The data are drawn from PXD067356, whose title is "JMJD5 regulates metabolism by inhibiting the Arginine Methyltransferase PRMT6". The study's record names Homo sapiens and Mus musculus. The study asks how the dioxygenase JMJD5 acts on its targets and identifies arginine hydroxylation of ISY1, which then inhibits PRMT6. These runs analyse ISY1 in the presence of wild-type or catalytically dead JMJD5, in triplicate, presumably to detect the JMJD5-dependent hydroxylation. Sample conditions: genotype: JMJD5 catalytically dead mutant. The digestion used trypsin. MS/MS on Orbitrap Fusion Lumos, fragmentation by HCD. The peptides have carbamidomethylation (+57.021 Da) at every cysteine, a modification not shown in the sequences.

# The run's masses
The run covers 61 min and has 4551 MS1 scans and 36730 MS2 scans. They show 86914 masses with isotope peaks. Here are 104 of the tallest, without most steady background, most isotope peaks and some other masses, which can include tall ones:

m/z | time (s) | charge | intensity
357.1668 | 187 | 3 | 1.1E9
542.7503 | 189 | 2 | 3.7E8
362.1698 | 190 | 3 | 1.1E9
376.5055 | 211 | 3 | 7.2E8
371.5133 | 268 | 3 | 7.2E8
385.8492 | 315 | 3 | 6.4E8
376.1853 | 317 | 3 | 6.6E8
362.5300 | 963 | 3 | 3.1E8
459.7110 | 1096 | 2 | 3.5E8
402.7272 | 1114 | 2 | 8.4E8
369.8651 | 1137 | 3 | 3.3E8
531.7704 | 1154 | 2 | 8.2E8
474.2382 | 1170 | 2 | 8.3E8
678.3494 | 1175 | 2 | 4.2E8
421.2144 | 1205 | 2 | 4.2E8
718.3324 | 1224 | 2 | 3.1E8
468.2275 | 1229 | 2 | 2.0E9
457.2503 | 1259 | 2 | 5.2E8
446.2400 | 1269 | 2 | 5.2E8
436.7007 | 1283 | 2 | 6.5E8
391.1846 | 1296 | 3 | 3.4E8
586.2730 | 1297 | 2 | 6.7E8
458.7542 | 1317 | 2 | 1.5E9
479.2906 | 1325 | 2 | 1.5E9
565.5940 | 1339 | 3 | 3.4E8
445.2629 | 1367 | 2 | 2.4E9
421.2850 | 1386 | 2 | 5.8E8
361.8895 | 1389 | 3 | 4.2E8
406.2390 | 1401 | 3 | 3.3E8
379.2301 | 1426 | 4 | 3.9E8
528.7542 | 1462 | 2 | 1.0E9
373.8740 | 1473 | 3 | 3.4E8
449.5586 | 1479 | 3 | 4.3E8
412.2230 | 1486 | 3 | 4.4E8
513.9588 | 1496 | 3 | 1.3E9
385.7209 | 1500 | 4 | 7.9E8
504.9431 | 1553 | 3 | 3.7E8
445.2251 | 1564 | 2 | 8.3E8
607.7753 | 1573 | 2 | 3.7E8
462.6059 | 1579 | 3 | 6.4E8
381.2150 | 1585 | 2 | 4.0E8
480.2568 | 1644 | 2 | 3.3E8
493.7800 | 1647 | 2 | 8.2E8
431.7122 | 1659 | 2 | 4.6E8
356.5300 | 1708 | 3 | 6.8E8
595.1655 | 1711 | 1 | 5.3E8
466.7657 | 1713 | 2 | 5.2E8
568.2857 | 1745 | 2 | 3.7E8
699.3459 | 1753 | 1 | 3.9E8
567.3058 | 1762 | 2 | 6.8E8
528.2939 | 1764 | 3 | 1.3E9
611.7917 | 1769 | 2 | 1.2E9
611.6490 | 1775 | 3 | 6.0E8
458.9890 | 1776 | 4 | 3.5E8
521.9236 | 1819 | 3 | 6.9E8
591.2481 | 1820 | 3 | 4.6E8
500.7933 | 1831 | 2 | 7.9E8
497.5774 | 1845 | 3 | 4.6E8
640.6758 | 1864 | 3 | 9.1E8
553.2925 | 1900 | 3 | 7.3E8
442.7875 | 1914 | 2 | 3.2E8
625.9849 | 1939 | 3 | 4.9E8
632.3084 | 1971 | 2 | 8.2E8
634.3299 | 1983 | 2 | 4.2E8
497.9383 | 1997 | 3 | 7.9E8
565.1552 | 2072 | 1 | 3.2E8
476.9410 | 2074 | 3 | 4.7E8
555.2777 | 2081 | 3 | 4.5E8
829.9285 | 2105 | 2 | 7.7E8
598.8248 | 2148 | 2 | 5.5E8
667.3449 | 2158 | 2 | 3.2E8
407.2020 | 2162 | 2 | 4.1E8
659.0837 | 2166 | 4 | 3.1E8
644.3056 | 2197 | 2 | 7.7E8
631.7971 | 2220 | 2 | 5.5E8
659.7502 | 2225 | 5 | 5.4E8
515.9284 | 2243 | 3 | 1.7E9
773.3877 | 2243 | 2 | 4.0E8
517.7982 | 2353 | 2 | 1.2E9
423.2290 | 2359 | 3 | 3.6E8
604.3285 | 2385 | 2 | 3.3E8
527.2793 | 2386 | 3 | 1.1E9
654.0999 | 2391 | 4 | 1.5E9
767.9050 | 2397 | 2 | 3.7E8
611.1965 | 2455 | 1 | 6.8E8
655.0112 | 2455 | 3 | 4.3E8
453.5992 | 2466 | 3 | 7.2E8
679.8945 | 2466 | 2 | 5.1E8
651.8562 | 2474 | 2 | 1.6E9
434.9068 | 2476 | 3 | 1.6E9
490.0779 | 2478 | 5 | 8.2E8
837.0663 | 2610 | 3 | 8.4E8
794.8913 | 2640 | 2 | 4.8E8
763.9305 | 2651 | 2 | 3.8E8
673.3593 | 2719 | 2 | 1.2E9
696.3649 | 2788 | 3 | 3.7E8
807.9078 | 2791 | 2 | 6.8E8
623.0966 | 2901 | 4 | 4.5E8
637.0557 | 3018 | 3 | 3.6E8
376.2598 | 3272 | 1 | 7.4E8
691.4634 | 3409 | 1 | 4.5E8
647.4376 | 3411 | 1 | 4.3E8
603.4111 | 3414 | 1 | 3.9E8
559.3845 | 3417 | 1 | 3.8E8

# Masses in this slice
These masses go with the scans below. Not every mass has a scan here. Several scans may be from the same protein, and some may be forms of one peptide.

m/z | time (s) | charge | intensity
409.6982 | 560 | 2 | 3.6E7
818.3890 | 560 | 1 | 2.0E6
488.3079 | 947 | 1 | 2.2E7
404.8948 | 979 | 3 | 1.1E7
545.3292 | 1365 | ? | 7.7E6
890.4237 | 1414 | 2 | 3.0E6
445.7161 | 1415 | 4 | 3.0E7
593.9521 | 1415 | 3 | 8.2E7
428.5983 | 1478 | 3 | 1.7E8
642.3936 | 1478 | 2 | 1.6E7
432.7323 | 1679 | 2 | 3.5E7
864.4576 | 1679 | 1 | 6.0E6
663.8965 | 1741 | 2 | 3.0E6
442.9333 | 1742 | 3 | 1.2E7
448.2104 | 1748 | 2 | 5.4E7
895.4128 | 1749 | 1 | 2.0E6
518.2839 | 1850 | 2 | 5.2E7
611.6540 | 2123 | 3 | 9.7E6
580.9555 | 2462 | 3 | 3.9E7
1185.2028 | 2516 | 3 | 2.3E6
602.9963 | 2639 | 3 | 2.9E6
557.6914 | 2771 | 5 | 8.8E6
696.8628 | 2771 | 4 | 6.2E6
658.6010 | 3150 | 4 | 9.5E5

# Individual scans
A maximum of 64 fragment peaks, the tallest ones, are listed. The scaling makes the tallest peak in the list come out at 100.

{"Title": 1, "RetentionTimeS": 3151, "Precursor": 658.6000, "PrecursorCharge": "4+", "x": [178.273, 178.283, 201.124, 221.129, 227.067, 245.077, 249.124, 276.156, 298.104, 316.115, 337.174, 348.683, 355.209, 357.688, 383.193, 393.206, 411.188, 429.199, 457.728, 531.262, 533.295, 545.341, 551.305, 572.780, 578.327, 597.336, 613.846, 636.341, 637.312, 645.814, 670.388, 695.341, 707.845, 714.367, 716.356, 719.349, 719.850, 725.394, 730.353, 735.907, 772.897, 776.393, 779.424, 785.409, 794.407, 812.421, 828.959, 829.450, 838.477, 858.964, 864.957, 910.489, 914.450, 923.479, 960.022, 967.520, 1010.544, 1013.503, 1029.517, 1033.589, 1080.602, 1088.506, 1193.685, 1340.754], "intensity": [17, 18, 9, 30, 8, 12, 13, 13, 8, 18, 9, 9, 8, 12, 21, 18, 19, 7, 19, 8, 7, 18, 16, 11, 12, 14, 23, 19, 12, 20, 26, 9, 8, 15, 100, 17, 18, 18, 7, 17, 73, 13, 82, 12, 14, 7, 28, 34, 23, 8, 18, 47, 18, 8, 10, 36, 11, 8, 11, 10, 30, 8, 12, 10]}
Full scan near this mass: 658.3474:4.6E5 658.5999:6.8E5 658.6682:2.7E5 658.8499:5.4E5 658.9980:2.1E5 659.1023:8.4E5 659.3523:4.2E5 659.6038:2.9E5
Likeliest peptide: TFVTYTVYVSMIALERPDLREK
Confidence: 99%
Source protein: 26S proteasome non-ATPase regulatory subunit 6 (PSMD6, Q15008)
Annotated peaks: 276.156 is y2, 545.341 is y4, 578.327 is y9 2+, 613.846 is y10 2+, 670.388 is y11 2+, 735.907 is y12 2+, 779.424 is y13 2+, 828.959 is y14 2+, 910.489 is y15 2+, 960.022 is y16 2+, 1010.544 is y17 2+, 249.124 is b2, 812.421 is b7, 695.341 is b6-H2O, 794.407 is b7-H2O, 221.129 is a2

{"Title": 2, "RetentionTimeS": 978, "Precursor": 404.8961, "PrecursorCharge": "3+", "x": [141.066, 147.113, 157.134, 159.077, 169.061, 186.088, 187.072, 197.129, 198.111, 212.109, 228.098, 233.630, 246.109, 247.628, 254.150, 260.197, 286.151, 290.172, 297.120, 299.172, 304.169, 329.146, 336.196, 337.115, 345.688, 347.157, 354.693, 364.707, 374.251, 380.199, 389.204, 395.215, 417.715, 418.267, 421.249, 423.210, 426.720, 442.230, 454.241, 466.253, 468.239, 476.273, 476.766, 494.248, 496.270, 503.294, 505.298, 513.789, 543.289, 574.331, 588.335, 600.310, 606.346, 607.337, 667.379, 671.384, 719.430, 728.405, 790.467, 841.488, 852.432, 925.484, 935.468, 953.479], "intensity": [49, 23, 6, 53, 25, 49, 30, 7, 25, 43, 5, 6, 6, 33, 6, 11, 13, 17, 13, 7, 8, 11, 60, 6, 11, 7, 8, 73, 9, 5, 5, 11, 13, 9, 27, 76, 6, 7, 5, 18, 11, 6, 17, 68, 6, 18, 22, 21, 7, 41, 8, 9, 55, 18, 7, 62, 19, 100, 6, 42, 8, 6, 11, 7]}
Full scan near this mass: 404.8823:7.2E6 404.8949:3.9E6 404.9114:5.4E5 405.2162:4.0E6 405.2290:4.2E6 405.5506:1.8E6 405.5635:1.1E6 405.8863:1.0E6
Likeliest peptide: REHALTSGTIK
Confidence: 99%
Source protein: Elongin-C (ELOC, Q15369)
Annotated peaks: 147.113 is y1, 260.197 is y2, 418.267 is y4, 505.298 is y5, 606.346 is y6, 719.430 is y7, 790.467 is y8, 286.151 is b2, 423.210 is b3, 212.109 is b3 2+, 494.248 is b4, 247.628 is b4 2+, 607.337 is b5, 304.169 is b5 2+, 354.693 is b6 2+, 852.432 is b8, 426.720 is b8 2+, 953.479 is b9, 588.335 is y6-H2O, 345.688 is b6-H2O 2+, 389.204 is b7-H2O 2+, 417.715 is b8-H2O 2+, 935.468 is b9-H2O, 468.239 is b9-H2O 2+, 395.215 is a3, 466.253 is a4, 925.484 is a9, 228.098 is int TSG-H2O, 246.109 is int TSG, 347.157 is int TSGT
Likely interfering peptide: GEGQLGPAERAK [z=3] - 187.072 is b2, 374.251 is y3, 503.294 is y4, 574.331 is y5, 671.384 is y6, 728.405 is y7, 841.488 is y8

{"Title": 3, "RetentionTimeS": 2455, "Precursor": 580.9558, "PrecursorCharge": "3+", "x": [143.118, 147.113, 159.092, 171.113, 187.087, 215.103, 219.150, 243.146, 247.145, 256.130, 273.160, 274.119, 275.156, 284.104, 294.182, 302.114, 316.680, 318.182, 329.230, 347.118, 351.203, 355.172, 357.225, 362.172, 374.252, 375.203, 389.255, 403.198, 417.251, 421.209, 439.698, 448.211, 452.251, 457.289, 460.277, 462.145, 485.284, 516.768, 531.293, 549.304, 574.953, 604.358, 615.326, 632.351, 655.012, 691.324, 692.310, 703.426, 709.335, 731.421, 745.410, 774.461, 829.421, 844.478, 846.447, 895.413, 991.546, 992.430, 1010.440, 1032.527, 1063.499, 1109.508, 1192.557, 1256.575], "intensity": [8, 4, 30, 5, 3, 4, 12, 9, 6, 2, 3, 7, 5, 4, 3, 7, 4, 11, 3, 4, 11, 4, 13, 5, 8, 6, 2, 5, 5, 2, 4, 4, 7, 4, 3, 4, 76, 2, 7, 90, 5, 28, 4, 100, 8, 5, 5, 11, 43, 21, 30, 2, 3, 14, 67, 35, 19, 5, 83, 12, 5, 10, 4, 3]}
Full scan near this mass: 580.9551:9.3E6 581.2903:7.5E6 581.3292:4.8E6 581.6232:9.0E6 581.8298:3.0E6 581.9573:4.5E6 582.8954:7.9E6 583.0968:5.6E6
Likeliest peptide: RSIQFVDWCPTGFK
Confidence: 99%
Source protein: Tubulin alpha-1B chain (TUBA1B, P68363) (or a close relative)
Annotated peaks: 147.113 is y1, 294.182 is y2, 351.203 is y3, 452.251 is y4, 549.304 is y5, 275.156 is y5 2+, 709.335 is y6, 355.172 is y6 2+, 895.413 is y7, 448.211 is y7 2+, 1010.440 is y8, 1109.508 is y9, 1256.575 is y10, 357.225 is b3, 485.284 is b4, 243.146 is b4 2+, 632.351 is b5, 316.680 is b5 2+, 731.421 is b6, 846.447 is b7, 1032.527 is b8, 516.768 is b8 2+, 1192.557 is b9, 531.293 is y5-H2O, 691.324 is y6-H2O, 692.310 is y6-NH3, 439.698 is y7-NH3 2+, 992.430 is y8-H2O, 615.326 is b5-NH3, 829.421 is b7-NH3, 329.230 is a3, 457.289 is a4, 604.358 is a5, 703.426 is a6, 574.953 is precursor-H2O 3+, 215.103 is int VD, 219.150 is int FV-CO, 247.145 is int FV, 256.130 is int PTG, 274.119 is int DW-CO, 302.114 is int DW, 347.118 is int WC, 362.172 is int FVD, 375.203 is int QFV, 403.198 is int PTGF, 462.145 is int DWC, 159.092 is immonium W
Likely interfering peptide: AVFVLGDAELK [z=2] - 171.113 is b2, 318.182 is b3, 417.251 is b4, 460.277 is y4, 745.410 is y7, 844.478 is y8, 991.546 is y9

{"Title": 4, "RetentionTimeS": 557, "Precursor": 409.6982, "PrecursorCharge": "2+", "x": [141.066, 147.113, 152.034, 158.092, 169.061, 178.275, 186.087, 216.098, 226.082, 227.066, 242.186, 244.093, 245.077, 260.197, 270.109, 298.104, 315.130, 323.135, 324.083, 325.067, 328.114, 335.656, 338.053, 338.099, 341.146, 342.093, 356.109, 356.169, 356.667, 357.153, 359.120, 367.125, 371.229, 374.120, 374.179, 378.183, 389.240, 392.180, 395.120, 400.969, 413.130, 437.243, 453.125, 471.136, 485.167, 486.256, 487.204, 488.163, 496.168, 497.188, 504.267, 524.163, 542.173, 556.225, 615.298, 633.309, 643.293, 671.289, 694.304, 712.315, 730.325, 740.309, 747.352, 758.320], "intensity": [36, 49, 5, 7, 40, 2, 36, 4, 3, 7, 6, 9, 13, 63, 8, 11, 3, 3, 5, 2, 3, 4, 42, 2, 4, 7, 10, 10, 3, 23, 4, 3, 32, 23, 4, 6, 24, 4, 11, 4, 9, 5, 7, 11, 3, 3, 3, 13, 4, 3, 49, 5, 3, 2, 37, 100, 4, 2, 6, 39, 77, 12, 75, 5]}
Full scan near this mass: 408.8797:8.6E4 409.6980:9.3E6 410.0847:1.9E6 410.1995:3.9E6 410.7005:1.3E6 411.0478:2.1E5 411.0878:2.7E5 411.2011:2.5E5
Likeliest peptide: ANEDELK
Confidence: 99%
Source protein: 26S proteasome non-ATPase regulatory subunit 6 (PSMD6, Q15008) (or a close relative)
Annotated peaks: 147.113 is y1, 260.197 is y2, 389.240 is y3, 504.267 is y4, 633.309 is y5, 747.352 is y6, 374.179 is y6 2+, 186.087 is b2, 315.130 is b3, 242.186 is y2-H2O, 371.229 is y3-H2O, 486.256 is y4-H2O, 615.298 is y5-H2O, 730.325 is y6-NH3, 169.061 is b2-NH3, 298.104 is b3-NH3, 413.130 is b4-NH3, 542.173 is b5-NH3, 158.092 is a2, 216.098 is int NE-CO, 226.082 is int NE-H2O, 227.066 is int ED-H2O, 244.093 is int NE, 245.077 is int ED, 356.109 is int EDE-H2O, 359.120 is int NED, 374.120 is int EDE, 487.204 is int EDEL, 488.163 is int NEDE

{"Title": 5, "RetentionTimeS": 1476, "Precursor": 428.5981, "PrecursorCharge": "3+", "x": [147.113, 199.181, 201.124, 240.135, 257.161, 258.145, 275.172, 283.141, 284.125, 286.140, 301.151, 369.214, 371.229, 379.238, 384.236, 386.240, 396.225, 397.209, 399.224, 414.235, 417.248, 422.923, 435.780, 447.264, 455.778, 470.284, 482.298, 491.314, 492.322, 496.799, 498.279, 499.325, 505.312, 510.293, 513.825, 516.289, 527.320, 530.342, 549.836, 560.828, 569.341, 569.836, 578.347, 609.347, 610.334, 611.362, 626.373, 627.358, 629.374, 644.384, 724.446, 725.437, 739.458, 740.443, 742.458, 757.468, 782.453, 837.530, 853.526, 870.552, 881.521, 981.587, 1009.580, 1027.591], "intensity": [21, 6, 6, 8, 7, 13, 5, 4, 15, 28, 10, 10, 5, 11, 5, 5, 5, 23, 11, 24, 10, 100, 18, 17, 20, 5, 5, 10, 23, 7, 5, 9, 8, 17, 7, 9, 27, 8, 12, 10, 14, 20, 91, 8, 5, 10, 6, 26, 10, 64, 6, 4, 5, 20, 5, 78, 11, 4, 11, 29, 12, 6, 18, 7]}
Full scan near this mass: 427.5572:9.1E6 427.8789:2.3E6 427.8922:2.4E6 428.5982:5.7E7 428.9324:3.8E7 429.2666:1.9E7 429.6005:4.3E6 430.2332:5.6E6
Likeliest peptide: KGDLLLNRVQK
Confidence: 99%
Source protein: 26S proteasome non-ATPase regulatory subunit 6 (PSMD6, Q15008)
Annotated peaks: 147.113 is y1, 275.172 is y2, 530.342 is y4, 644.384 is y5, 757.468 is y6, 379.238 is y6 2+, 870.552 is y7, 435.780 is y7 2+, 492.322 is y8 2+, 549.836 is y9 2+, 578.347 is y10 2+, 301.151 is b3, 414.235 is b4, 527.320 is b5, 455.778 is b8 2+, 505.312 is b9 2+, 569.341 is b10 2+, 258.145 is y2-NH3, 257.161 is y4-NH3 2+, 627.358 is y5-NH3, 740.443 is y6-NH3, 853.526 is y7-NH3, 569.836 is y10-NH3 2+, 283.141 is b3-H2O, 284.125 is b3-NH3, 396.225 is b4-H2O, 397.209 is b4-NH3, 510.293 is b5-NH3, 369.214 is b7-NH3 2+, 447.264 is b8-NH3 2+, 496.799 is b9-NH3 2+, 560.828 is b10-NH3 2+, 386.240 is a4, 499.325 is a5, 422.923 is precursor-NH3 3+, 286.140 is int GDL, 384.236 is int LNR, 399.224 is int GDLL, 498.279 is int NRVQ

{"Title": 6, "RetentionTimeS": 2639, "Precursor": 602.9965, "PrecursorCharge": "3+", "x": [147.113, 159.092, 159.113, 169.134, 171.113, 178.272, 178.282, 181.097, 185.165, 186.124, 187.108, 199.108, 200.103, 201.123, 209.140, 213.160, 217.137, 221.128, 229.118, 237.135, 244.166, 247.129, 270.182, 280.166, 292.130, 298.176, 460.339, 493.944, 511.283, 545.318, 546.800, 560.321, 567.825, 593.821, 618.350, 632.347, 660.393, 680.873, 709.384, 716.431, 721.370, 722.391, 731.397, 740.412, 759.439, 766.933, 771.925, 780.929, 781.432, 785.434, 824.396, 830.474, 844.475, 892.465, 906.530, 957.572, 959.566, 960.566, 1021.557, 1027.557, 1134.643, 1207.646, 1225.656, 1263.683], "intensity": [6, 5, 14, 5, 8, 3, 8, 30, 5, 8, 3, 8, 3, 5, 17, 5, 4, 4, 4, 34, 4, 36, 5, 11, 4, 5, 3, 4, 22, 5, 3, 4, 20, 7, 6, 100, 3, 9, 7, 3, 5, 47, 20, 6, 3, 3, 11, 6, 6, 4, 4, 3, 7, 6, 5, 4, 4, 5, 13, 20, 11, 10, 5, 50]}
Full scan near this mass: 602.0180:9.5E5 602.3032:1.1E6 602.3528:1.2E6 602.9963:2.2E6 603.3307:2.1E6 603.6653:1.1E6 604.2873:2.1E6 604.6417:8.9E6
Likeliest peptide: HVPRAVFVDLEPTVID
Confidence: 99%
Source protein: Tubulin alpha-1B chain (TUBA1B, P68363) (or a close relative)
Annotated peaks: 247.129 is y2, 237.135 is b2, 660.393 is b6, 906.530 is b8, 1021.557 is b9, 511.283 is b9 2+, 1134.643 is b10, 567.825 is b10 2+, 1263.683 is b11, 632.347 is b11 2+, 680.873 is b12 2+, 731.397 is b13 2+, 780.929 is b14 2+, 229.118 is y2-H2O, 722.391 is b13-H2O 2+, 771.925 is b14-H2O 2+, 209.140 is a2, 171.113 is int AV, 181.097 is int PT-H2O, 185.165 is int VI-CO, 199.108 is int PT, 201.123 is int TV, 213.160 is int VI, 280.166 is int PTV-H2O, 298.176 is int PTV, 781.432 is b14 2+ 13C

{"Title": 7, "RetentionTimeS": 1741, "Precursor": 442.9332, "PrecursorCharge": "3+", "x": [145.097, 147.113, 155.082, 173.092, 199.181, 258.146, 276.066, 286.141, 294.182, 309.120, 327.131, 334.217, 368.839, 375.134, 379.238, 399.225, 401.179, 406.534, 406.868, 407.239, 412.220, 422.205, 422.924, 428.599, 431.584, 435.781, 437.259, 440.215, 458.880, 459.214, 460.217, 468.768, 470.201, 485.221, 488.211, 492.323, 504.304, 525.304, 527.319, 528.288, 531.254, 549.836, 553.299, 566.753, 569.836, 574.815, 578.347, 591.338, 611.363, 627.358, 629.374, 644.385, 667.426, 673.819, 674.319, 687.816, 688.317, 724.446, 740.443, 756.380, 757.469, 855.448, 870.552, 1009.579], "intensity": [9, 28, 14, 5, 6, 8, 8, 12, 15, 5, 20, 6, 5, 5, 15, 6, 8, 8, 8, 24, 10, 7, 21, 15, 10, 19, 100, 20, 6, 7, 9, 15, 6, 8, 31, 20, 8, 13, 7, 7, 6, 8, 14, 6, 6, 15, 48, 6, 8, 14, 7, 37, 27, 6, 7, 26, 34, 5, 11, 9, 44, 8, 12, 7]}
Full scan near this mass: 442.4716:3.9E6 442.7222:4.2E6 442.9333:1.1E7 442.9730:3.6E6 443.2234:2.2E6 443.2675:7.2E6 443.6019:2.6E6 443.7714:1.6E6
Compared with scan 5, the neutral mass is about 43.01 Da heavier. Recurring here: scan 5's y5, y6, y6 2+, y7, y7 2+, y8 2+, y9 2+ and y10 2+.
Likeliest peptide: [+43.0058]-KGDLLLNRVQK
Confidence: 90%
Source protein: 26S proteasome non-ATPase regulatory subunit 6 (PSMD6, Q15008)
Annotated peaks: 147.113 is y1, 644.385 is y5, 757.469 is y6, 379.238 is y6 2+, 870.552 is y7, 435.781 is y7 2+, 492.323 is y8 2+, 549.836 is y9 2+, 578.347 is y10 2+, 258.146 is y2-NH3, 627.358 is y5-NH3, 740.443 is y6-NH3, 569.836 is y10-NH3 2+, 327.131 is b3-NH3, 440.215 is b4-NH3, 553.299 is b5-NH3, 468.768 is b8-NH3 2+, 437.259 is precursor-NH3 3+, 286.141 is int GDL, 399.225 is int GDLL

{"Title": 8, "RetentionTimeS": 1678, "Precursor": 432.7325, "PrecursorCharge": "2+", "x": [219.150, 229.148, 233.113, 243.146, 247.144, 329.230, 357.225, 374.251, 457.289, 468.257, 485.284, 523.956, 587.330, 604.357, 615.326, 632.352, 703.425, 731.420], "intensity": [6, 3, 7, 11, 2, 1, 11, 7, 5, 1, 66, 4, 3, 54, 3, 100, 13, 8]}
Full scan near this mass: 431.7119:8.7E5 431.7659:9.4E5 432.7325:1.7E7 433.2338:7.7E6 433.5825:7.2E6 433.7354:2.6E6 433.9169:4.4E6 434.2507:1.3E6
Against scan 3, this peptide measures about 876.40 Da lighter. Shared peaks include scan 3's b3, b4, b4 2+, b5 and b6. Moved by the same mass: scan 3's y9 to 233.113 (y2 here).
Likeliest peptide: RSIQFVD
Confidence: 95%
Source protein: Tubulin alpha-1B chain (TUBA1B, P68363) (or a close relative)
Annotated peaks: 233.113 is y2, 357.225 is b3, 485.284 is b4, 243.146 is b4 2+, 632.352 is b5, 731.420 is b6, 468.257 is b4-NH3, 615.326 is b5-NH3, 329.230 is a3, 457.289 is a4, 604.357 is a5, 703.425 is a6, 219.150 is int FV-CO, 247.144 is int FV

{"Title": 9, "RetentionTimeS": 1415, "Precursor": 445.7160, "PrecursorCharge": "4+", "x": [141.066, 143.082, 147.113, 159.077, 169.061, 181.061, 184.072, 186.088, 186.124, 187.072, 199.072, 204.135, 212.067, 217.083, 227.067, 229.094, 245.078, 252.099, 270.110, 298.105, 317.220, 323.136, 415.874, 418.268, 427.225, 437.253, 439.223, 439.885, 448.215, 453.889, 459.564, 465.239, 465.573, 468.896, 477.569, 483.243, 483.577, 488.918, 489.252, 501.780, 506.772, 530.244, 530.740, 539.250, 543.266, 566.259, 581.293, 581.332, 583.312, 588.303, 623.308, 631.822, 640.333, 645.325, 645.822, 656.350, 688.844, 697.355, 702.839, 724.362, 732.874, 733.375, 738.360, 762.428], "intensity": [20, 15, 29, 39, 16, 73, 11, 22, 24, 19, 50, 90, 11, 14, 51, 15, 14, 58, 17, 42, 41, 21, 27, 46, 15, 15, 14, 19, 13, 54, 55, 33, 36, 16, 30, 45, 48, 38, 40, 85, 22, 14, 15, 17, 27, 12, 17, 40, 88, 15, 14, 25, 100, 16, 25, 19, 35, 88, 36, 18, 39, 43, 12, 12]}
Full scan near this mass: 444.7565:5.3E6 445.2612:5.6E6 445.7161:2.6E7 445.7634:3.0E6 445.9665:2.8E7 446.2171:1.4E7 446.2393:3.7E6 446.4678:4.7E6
Likeliest peptide: EDAANNYARGHYTIGK
Confidence: 99%
Source protein: Tubulin alpha-1B chain (TUBA1B, P68363) (or a close relative)
Annotated peaks: 147.113 is y1, 204.135 is y2, 317.220 is y3, 418.268 is y4, 581.332 is y5, 501.780 is y9 2+, 583.312 is y10 2+, 640.333 is y11 2+, 427.225 is y11 3+, 697.355 is y12 2+, 465.239 is y12 3+, 732.874 is y13 2+, 488.918 is y13 3+, 245.078 is b2, 186.124 is y2-H2O, 631.822 is y11-NH3 2+, 688.844 is y12-NH3 2+, 724.362 is y13-NH3 2+, 227.067 is b2-H2O, 298.105 is b3-H2O, 217.083 is a2, 143.082 is int AA, 159.077 is int DA-CO, 186.088 is int AN, 187.072 is int DA, 229.094 is int NN, 465.573 is y12 3+ 13C, 489.252 is y13 3+ 13C, 733.375 is y13 2+ 13C

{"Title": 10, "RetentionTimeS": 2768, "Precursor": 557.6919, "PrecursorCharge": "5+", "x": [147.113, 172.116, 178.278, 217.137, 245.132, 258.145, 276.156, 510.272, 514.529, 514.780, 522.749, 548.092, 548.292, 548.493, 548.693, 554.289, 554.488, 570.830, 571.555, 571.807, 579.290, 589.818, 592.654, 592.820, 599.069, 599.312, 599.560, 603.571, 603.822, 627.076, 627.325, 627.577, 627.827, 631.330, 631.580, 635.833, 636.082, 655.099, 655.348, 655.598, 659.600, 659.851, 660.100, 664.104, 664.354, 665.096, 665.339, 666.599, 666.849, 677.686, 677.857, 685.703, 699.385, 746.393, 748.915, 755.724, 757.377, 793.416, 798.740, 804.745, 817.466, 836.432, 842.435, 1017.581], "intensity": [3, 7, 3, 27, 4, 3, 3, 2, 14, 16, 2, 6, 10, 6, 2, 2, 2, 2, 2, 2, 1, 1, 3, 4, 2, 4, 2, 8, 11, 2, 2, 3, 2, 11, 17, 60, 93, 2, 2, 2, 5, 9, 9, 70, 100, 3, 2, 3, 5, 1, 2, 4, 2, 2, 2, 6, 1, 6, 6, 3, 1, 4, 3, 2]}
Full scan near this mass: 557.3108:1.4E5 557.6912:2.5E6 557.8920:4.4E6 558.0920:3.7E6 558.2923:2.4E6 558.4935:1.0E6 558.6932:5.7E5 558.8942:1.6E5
Likeliest peptide: MLEQLDMRRDVQEIFRLTPHEK
Confidence: 90%
Source protein: ATP-dependent RNA helicase DDX39A (DDX39A, O00148)
Annotated peaks: 147.113 is y1, 276.156 is y2, 510.272 is y4, 570.830 is y9 2+, 699.385 is y11 2+, 748.915 is y12 2+, 685.703 is y16 3+, 245.132 is b2, 258.145 is y2-H2O, 217.137 is a2, 554.289 is precursor-NH3 5+, 554.488 is precursor-NH3 5+ 13C

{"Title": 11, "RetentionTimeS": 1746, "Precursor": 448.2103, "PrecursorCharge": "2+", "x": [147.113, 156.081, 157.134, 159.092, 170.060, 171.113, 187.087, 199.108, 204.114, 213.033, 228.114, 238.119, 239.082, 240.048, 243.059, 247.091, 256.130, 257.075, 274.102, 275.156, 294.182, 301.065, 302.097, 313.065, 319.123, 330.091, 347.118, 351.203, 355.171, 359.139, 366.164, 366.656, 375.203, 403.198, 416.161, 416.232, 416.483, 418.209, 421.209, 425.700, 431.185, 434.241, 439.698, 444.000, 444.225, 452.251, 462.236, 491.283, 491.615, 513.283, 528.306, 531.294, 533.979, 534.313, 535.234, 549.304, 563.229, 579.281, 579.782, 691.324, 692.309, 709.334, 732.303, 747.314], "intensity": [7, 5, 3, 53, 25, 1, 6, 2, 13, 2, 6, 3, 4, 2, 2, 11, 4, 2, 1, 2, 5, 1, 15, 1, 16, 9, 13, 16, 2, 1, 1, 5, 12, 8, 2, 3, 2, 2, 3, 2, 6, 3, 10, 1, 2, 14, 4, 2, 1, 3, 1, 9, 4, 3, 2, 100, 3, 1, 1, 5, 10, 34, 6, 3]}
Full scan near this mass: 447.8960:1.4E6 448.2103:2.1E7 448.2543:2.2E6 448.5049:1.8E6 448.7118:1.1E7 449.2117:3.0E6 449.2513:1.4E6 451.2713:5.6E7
Against scan 3, the neutral mass is about 845.44 Da lighter. Recurring here: scan 3's y1, y2, y3, y4, y5, y5 2+, y6 and y6 2+. Shifted by that mass: scan 3's b9 to 347.118 (b2 here).
Likeliest peptide: WCPTGFK
Confidence: 99%
Source protein: Tubulin alpha-1B chain (TUBA1B, P68363) (or a close relative)
Annotated peaks: 147.113 is y1, 294.182 is y2, 351.203 is y3, 452.251 is y4, 549.304 is y5, 275.156 is y5 2+, 709.334 is y6, 355.171 is y6 2+, 347.118 is b2, 434.241 is y4-H2O, 531.294 is y5-H2O, 691.324 is y6-H2O, 692.309 is y6-NH3, 319.123 is a2, 439.698 is precursor-NH3 2+, 171.113 is int PT-CO, 199.108 is int PT, 238.119 is int PTG-H2O, 256.130 is int PTG, 359.139 is int CPT, 403.198 is int PTGF, 416.161 is int CPTG, 159.092 is immonium W

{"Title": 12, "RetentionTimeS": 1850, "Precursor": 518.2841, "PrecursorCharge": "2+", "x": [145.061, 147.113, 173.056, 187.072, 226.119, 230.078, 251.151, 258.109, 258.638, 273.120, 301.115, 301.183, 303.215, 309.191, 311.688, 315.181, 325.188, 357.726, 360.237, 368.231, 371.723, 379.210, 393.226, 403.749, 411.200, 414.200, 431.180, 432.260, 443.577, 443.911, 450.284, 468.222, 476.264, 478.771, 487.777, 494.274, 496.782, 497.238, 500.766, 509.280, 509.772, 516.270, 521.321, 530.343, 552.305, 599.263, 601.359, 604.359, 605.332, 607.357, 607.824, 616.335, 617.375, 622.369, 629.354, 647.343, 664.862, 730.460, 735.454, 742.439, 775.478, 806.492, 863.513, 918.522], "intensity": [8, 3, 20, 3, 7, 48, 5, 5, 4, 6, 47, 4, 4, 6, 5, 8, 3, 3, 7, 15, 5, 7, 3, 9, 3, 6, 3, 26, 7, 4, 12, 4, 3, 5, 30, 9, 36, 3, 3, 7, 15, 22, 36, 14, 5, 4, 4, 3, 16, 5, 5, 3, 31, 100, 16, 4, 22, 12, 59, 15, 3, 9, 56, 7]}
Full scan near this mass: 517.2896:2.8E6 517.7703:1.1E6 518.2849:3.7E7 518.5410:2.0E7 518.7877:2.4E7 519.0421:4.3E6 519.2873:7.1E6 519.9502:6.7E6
Likeliest peptide: [+43.0058]-EGALTAFRK
Confidence: 90%
Source protein: 26S proteasome non-ATPase regulatory subunit 6 (PSMD6, Q15008)
Annotated peaks: 147.113 is y1, 303.215 is y2, 450.284 is y3, 521.321 is y4, 622.369 is y5, 311.688 is y5 2+, 735.454 is y6, 368.231 is y6 2+, 806.492 is y7, 403.749 is y7 2+, 863.513 is y8, 432.260 is y8 2+, 173.056 is b1, 230.078 is b2, 301.115 is b3, 414.200 is b4, 604.359 is y5-H2O, 497.238 is b5-H2O, 145.061 is a1, 273.120 is a3, 509.280 is precursor-H2O 2+, 509.772 is precursor-NH3 2+, 476.264 is int TAFR

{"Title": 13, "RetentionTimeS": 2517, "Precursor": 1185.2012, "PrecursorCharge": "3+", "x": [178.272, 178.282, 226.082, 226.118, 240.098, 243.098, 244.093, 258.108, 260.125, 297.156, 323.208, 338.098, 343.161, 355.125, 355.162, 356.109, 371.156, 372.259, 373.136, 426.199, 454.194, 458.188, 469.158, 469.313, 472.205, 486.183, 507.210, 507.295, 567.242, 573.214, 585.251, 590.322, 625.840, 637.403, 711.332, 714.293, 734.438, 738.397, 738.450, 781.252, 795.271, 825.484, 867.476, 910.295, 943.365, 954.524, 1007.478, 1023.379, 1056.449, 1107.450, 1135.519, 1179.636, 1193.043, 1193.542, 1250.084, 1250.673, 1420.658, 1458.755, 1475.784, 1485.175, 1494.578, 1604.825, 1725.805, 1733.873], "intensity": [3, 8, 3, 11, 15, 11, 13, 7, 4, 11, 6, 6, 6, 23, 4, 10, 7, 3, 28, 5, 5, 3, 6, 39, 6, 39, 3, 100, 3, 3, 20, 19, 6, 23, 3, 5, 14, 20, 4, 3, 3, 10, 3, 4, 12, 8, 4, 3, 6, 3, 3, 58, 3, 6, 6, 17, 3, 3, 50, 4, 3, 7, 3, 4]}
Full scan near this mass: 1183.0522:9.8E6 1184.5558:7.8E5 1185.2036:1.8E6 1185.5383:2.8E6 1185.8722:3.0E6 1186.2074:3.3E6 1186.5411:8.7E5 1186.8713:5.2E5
Likeliest peptide: [+42.0106]-AEQDVENDLLDYDEEEEPQAPQESTPAPPKK
Confidence: 99%
Source protein: ATP-dependent RNA helicase DDX39A (DDX39A, O00148)
Annotated peaks: 372.259 is y3, 469.313 is y4, 637.403 is y6, 738.450 is y7, 825.484 is y8, 954.524 is y9, 1179.636 is y11, 590.322 is y11 2+, 1250.673 is y12, 625.840 is y12 2+, 1475.784 is y14, 738.397 is y14 2+, 1604.825 is y15, 1733.873 is y16, 1135.519 is y20 2+, 1193.043 is y21 2+, 1420.658 is y25 2+, 1485.175 is y26 2+, 243.098 is b2, 371.156 is b3, 486.183 is b4, 585.251 is b5, 714.293 is b6, 943.365 is b8, 1056.449 is b9, 1458.755 is y14-NH3, 469.158 is b4-NH3, 567.242 is b5-H2O, 343.161 is a3, 458.188 is a4, 226.118 is int PQ, 240.098 is int EQ-H2O, 244.093 is int QD, 258.108 is int EQ, 297.156 is int PQA, 323.208 is int PPK, 355.125 is int EQD-H2O, 355.162 is int EPQ, 373.136 is int EQD, 426.199 is int EPQA, 472.205 is int EQDV, 507.210 is int LDYD, 1193.542 is y21 2+ 13C

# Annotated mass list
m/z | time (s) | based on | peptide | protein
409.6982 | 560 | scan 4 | ANEDELK | PSMD6 (or a close relative)
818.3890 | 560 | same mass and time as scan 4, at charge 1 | ANEDELK | PSMD6 (or a close relative)
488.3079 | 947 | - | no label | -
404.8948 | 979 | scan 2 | REHALTSGTIK | ELOC
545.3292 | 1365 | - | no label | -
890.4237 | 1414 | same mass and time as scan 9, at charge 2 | EDAANNYARGHYTIGK | TUBA1B (or a close relative)
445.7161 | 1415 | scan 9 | EDAANNYARGHYTIGK | TUBA1B (or a close relative)
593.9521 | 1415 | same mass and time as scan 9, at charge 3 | EDAANNYARGHYTIGK | TUBA1B (or a close relative)
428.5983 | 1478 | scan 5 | KGDLLLNRVQK | PSMD6
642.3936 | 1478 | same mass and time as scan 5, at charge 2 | KGDLLLNRVQK | PSMD6
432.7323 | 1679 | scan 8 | RSIQFVD | TUBA1B (or a close relative)
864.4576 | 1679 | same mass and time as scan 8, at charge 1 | RSIQFVD | TUBA1B (or a close relative)
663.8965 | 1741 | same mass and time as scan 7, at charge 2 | [+43.0058]-KGDLLLNRVQK | PSMD6
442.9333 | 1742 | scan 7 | [+43.0058]-KGDLLLNRVQK | PSMD6
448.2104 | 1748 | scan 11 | WCPTGFK | TUBA1B (or a close relative)
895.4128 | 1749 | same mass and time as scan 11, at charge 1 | WCPTGFK | TUBA1B (or a close relative)
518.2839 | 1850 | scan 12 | [+43.0058]-EGALTAFRK | PSMD6
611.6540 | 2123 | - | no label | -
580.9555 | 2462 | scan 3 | RSIQFVDWCPTGFK | TUBA1B (or a close relative)
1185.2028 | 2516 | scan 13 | [+42.0106]-AEQDVENDLLDYDEEEEPQAPQESTPAPPKK | DDX39A
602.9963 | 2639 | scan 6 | HVPRAVFVDLEPTVID | TUBA1B (or a close relative)
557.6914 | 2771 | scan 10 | MLEQLDMRRDVQEIFRLTPHEK | DDX39A
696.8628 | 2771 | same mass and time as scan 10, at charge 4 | MLEQLDMRRDVQEIFRLTPHEK | DDX39A
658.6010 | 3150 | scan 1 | TFVTYTVYVSMIALERPDLREK | PSMD6

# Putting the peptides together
- Scans 1, 4, 5, 7 and 12: 4 peptides of 26S proteasome non-ATPase regulatory subunit 6 (PSMD6, Q15008). These scans cover residues 76-82, 118-126, 218-239 and 372-382 of its 389 residues. 1 of the peptides could also come from a close relative.
- Scans 3, 6, 8, 9 and 11: 5 peptides of Tubulin alpha-1B chain (TUBA1B, P68363). These scans cover residues 61-76, 97-112 and 339-352 of its 451 residues. Each could also come from a close relative.
- Scans 10 and 13: 2 peptides of ATP-dependent RNA helicase DDX39A (DDX39A, O00148). These scans cover residues 2-32 and 200-221 of its 427 residues.